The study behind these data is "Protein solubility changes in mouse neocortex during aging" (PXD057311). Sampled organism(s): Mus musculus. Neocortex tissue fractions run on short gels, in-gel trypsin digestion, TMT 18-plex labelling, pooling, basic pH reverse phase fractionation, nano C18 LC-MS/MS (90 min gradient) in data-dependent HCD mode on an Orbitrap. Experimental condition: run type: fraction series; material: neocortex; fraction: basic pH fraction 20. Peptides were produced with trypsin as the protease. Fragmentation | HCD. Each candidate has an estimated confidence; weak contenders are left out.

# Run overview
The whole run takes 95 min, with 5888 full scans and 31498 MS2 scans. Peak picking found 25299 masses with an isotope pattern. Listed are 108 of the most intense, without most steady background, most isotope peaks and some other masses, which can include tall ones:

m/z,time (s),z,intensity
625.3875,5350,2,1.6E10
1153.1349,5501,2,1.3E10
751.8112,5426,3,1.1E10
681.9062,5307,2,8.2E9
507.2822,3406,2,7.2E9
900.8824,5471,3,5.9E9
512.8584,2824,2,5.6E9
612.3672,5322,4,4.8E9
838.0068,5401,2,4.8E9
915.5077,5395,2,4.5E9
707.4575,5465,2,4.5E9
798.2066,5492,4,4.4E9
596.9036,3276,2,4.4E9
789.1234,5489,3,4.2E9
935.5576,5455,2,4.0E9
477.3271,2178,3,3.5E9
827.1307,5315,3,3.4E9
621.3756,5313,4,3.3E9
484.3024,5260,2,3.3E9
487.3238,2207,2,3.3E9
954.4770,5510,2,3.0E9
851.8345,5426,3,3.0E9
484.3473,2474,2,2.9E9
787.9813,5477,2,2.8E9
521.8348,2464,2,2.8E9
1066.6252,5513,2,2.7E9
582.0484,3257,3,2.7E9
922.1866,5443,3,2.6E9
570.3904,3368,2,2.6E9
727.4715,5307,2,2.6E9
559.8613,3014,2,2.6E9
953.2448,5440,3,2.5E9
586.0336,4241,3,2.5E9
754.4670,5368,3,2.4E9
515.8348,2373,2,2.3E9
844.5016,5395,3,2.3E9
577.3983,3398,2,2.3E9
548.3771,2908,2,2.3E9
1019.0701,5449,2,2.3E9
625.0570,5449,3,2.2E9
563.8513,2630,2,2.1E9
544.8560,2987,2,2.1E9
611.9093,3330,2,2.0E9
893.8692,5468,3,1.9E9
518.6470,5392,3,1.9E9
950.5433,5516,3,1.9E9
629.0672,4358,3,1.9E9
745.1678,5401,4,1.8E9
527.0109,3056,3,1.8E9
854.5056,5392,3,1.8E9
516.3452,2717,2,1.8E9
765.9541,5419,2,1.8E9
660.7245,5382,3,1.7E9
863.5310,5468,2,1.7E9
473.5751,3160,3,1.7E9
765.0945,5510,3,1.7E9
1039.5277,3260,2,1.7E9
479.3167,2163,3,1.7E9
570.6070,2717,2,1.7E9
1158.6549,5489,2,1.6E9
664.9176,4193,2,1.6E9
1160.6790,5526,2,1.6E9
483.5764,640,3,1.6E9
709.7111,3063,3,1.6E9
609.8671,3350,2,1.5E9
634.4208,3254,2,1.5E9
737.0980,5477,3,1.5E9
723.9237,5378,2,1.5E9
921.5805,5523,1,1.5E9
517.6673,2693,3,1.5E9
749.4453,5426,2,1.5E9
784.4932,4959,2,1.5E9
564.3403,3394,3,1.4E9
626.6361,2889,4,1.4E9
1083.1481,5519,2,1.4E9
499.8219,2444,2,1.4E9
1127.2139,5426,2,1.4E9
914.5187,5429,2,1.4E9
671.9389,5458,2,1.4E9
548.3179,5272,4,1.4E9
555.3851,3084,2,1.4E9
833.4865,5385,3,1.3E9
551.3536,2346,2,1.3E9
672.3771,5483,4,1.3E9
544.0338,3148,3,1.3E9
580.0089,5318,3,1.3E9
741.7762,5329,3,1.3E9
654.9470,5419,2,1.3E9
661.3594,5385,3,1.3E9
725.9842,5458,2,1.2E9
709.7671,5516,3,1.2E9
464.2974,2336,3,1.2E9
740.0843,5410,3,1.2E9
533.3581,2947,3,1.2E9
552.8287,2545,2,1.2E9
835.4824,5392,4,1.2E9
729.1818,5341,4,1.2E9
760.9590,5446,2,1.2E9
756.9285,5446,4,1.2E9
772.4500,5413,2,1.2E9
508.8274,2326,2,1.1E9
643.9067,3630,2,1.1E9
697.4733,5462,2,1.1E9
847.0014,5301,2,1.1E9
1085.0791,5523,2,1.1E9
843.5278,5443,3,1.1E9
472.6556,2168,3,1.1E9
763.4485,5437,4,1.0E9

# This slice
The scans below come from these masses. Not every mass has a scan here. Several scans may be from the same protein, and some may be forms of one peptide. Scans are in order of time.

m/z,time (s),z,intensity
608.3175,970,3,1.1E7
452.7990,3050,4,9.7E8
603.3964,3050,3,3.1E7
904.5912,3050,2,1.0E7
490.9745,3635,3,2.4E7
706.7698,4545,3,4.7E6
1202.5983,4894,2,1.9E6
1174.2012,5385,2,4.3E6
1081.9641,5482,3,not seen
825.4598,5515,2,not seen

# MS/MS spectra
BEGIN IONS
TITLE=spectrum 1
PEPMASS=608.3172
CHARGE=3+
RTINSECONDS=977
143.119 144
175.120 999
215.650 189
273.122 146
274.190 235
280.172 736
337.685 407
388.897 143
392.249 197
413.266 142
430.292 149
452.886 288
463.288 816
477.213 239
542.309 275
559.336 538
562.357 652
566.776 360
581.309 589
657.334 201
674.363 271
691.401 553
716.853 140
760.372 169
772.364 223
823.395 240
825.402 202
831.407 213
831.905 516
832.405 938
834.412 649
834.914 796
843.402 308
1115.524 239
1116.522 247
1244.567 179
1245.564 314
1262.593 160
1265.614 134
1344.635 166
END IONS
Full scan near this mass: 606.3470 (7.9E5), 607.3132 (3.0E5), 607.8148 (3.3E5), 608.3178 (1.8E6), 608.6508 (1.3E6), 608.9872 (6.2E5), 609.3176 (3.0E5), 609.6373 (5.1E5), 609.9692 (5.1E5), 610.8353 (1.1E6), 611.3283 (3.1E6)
Hits:
1. (tmtpro)-SAVESGQADDERVR [secure, 99%]
Protein: Immunoglobulin-binding protein 1b (Igbp1b, Q9QZ29) (or a close relative)
Matched peaks: 175.120: y1 | 463.288: b2 | 280.172: y4(2+) | 562.357: b3 | 691.401: b4 | 559.336: y4 | 337.685: y5(2+) | 566.776: y10(2+) | 843.402: y7-NH3 | 542.309: y4-NH3 | 674.363: y5 | 1116.522: y10-NH3 M+1 | 1115.524: y10-NH3 | 274.190: y2 | 772.364: y6-NH3 | 657.334: y5-NH3 | 392.249: b1 | 215.650: y3(2+) | 1244.567: y11-NH3 | 430.292: y3 | 273.122: internal-SGQ | 413.266: y3-NH3

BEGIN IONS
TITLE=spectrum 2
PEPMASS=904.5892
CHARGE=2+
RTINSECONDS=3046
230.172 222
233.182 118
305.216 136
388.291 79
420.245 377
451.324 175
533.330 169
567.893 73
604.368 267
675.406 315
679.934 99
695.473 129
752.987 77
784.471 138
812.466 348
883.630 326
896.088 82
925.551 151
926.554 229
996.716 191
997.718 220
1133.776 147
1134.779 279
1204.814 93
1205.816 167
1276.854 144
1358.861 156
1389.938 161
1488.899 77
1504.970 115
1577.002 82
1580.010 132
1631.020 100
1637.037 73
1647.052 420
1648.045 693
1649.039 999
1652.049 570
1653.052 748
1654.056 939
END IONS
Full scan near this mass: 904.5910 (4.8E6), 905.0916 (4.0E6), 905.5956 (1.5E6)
Hits:
1. (tmtpro)-DIAAHIK(tmtpro)K(tmtpro) [secure, 99%]
Protein: Dynein light chain 1, cytoplasmic (Dynll1, P63168)
Matched peaks: 420.245: b1 | 812.466: b5 | 883.630: y2 | 675.406: b4 | 604.368: b3 | 997.718: y3 M+1 | 996.716: y3 | 451.324: y1 | 533.330: b2 | 925.551: b6 | 1133.776: y4 | 784.471: a5 | 305.216: intact tag | 1204.814: y5

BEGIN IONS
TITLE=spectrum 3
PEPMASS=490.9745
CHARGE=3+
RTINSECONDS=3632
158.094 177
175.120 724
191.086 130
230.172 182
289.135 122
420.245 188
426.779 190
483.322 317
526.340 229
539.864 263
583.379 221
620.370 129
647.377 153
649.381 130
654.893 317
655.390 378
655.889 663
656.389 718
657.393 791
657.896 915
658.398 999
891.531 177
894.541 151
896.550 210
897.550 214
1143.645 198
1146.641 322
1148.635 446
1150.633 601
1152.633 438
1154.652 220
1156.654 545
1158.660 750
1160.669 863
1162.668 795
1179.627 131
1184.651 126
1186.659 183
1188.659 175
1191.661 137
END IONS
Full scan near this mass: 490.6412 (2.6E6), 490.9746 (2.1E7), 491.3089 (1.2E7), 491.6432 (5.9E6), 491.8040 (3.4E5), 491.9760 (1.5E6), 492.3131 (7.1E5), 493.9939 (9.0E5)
Hits:
1. (tmtpro)-DK(tmtpro)LLSMR [secure, 99%]
Protein: Cilia- and flagella-associated protein 36 (Cfap36, Q8C6E0)
Matched peaks: 175.120: y1 | 483.322: b3(2+) | 539.864: b4(2+) | 526.340: y6(2+) | 583.379: b5(2+) | 426.779: b2(2+) | 420.245: b1 | 158.094: y1-NH3 | 289.135: y2-NH3

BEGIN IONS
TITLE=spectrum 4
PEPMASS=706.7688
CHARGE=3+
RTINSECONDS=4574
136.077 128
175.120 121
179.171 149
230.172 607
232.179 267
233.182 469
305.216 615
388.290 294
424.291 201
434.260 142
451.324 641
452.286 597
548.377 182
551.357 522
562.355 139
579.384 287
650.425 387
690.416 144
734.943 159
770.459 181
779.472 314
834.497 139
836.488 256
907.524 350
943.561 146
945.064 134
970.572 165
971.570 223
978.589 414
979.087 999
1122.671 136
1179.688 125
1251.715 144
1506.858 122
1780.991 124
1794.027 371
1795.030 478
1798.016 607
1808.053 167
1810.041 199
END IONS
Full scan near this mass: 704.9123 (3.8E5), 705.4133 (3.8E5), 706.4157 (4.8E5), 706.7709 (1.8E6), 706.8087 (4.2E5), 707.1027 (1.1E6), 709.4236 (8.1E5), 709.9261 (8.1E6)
Hits:
1. (tmtpro)-FVVEK(tmtpro)AEQQK(tmtpro) [secure, 99%]
Protein: Prohibitin 1 (Phb1, P67778)
Matched peaks: 451.324: y1 | 305.216: intact tag | 452.286: b1 | 551.357: b2 | 650.425: b3 | 907.524: y5 | 779.472: b4 | 579.384: y2 | 836.488: y4 | 424.291: a1 | 770.459: b8(2+) | 734.943: y7(2+) | 690.416: y3-NH3 | 834.497: b9(2+) | 562.355: y2-NH3

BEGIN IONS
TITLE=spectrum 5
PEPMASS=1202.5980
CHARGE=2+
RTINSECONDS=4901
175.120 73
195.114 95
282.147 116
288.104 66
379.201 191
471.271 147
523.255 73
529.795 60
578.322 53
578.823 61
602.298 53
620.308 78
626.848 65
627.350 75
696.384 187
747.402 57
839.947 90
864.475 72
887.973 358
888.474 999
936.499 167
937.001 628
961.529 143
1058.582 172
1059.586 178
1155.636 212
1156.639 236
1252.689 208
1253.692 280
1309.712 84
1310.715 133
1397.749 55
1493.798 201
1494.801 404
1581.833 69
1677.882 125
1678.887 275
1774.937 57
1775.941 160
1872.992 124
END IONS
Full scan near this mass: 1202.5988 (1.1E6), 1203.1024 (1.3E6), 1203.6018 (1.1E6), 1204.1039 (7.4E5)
Hits:
1. (ac)-MNSGTPPPSPSGPPPPPAPQPQAR [secure, 99%]
Protein: Wolframin (Wfs1, P56695)
Matched peaks: 887.973: y18(2+) | 1253.692: y12 M+1 | 1156.639: y11 M+1 | 1155.636: y11 | 1252.689: y12 | 1493.798: y15 | 379.201: internal-PPPS | 696.384: y6 | 1059.586: y10 M+1 | 1058.582: y10 | 936.499: y19(2+) | 471.271: y4 | 961.529: y9 | 1310.715: y13 M+1 | 1677.882: y17 | 282.147: internal-PPS | 1309.712: y13 | 627.350: y12(2+) M+1 | 523.255: internal-PPSPSG | 175.120: y1 | 864.475: y8 | 288.104: b2 | 626.848: y12(2+) | 1774.937: y18 | 747.402: y15(2+)

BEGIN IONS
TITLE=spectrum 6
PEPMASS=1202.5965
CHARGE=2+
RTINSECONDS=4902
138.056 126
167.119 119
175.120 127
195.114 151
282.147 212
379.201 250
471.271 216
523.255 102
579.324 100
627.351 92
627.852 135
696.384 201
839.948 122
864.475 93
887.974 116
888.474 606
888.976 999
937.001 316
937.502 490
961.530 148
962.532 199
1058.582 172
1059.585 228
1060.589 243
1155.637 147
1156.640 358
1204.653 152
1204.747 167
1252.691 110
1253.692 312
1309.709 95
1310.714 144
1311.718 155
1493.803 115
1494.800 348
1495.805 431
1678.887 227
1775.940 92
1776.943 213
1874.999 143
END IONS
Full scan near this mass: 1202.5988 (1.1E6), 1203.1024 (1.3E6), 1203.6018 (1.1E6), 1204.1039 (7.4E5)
Same precursor as scan 5 and at about the same time. The peaks in common include scan 5's y8, y9, y10, y11, y12, y13, y15 and y18(2+).
Hits:
1. (ac)-MNSGTPPPSPSGPPPPPAPQPQAR [probable, 90%]
Protein: Wolframin (Wfs1, P56695)
Matched peaks: 471.271: y4 | 696.384: y6 | 1058.582: y10 | 1311.718: y13 M+2 | 961.530: y9 | 1155.637: y11 | 1310.714: y13 M+1 | 175.120: y1 | 887.974: y18(2+) | 1493.803: y15 | 1252.691: y12 | 1309.709: y13 | 864.475: y8

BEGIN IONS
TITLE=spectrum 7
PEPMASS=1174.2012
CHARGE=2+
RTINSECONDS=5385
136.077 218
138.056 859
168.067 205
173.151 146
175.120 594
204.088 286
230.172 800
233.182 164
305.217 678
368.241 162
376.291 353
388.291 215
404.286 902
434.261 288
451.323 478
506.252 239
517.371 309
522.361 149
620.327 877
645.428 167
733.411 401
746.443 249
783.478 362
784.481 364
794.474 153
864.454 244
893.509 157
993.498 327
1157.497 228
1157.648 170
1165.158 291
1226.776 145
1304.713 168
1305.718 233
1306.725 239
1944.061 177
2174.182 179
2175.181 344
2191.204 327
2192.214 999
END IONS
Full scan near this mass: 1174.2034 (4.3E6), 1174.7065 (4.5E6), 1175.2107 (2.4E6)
Hits:
1. (tmtpro)-VINDFVEK(tmtpro)GTQGK(tmtpro) [secure, 99%]
Protein: Alpha-1-antitrypsin 1-2 (Serpina1b, P22599) (or a close relative)
Matched peaks: 404.286: b1 | 305.217: intact tag | 451.323: y1 | 376.291: a1 | 517.371: b2 | 746.443: b4 | 893.509: b5 | 794.474: y5 | 1226.776: y6

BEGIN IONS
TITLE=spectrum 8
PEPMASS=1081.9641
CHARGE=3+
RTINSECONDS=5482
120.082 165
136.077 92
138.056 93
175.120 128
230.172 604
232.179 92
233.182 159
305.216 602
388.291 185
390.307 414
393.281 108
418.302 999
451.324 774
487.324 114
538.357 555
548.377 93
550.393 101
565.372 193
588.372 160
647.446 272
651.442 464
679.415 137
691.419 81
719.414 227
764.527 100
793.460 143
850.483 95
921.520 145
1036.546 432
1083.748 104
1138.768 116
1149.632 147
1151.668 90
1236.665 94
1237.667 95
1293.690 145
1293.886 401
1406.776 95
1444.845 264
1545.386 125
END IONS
Hits:
1. (tmtpro)-IFNNGADLSGITEENAPLK(tmtpro)LSK(tmtpro) [secure, 99%]
Protein: Alpha-1-antitrypsin 1-2 (Serpina1b, P22599) (or a close relative)
Matched peaks: 418.302: b1 | 451.324: y1 | 305.216: intact tag | 538.357: y2 | 651.442: y3 | 1036.546: b7 | 390.307: a1 | 1293.886: y6 | 647.446: y6(2+) | 565.372: b2 | 120.082: imm F | 1149.632: b8 | 1293.690: b10 | 921.520: b6 | 793.460: b4 | 679.415: b3 | 1083.748: y4 | 1406.776: b11 | 850.483: b5 | 1237.667: b9 M+1 | 1236.665: b9

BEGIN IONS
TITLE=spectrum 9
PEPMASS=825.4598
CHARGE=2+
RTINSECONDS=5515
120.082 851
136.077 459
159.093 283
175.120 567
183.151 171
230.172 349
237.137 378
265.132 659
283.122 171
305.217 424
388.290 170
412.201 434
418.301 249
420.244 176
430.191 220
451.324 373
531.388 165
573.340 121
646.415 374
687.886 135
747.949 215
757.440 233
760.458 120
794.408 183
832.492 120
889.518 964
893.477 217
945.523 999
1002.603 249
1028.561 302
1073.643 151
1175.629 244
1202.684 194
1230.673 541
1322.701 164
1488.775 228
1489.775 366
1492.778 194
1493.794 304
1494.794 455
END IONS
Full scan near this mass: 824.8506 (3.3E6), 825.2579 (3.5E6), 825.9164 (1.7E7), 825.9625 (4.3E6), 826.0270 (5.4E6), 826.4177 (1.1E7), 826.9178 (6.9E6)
Hits:
1. (tmtpro)-DTSWVPISWVR [probable, 90%]
Protein: Membrane associated guanylate kinase-like protein (Mpp3, Q6XE40)
Matched peaks: 175.120: y1 | 1230.673: y10 | 305.217: intact tag | 159.093: imm W | 757.440: y6 | 893.477: b5 | 794.408: b4 | 420.244: b1

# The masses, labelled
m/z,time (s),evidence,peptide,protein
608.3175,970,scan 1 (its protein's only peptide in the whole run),(tmtpro)-SAVESGQADDERVR,Igbp1b (or a close relative) (rests on one peptide)
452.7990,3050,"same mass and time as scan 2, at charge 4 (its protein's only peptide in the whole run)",(tmtpro)-DIAAHIK(tmtpro)K(tmtpro),Dynll1 (rests on one peptide)
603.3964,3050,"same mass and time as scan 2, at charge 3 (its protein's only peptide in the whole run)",(tmtpro)-DIAAHIK(tmtpro)K(tmtpro),Dynll1 (rests on one peptide)
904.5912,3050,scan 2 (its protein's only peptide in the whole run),(tmtpro)-DIAAHIK(tmtpro)K(tmtpro),Dynll1 (rests on one peptide)
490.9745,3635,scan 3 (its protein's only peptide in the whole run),(tmtpro)-DK(tmtpro)LLSMR,Cfap36 (rests on one peptide)
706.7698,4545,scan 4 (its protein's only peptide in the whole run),(tmtpro)-FVVEK(tmtpro)AEQQK(tmtpro),Phb1 (rests on one peptide)
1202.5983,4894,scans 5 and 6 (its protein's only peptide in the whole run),(ac)-MNSGTPPPSPSGPPPPPAPQPQAR,Wfs1 (rests on one peptide)
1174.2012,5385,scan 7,(tmtpro)-VINDFVEK(tmtpro)GTQGK(tmtpro),Serpina1b (or a close relative)
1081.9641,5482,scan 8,(tmtpro)-IFNNGADLSGITEENAPLK(tmtpro)LSK(tmtpro),Serpina1b (or a close relative)
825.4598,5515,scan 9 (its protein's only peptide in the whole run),(tmtpro)-DTSWVPISWVR,Mpp3 (rests on one peptide)

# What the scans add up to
- Scans 7 and 8: 2 peptides of Alpha-1-antitrypsin 1-2 (Serpina1b, P22599). These scans cover residues 174-186 and 329-350 of its 413 residues. Each could also come from a close relative.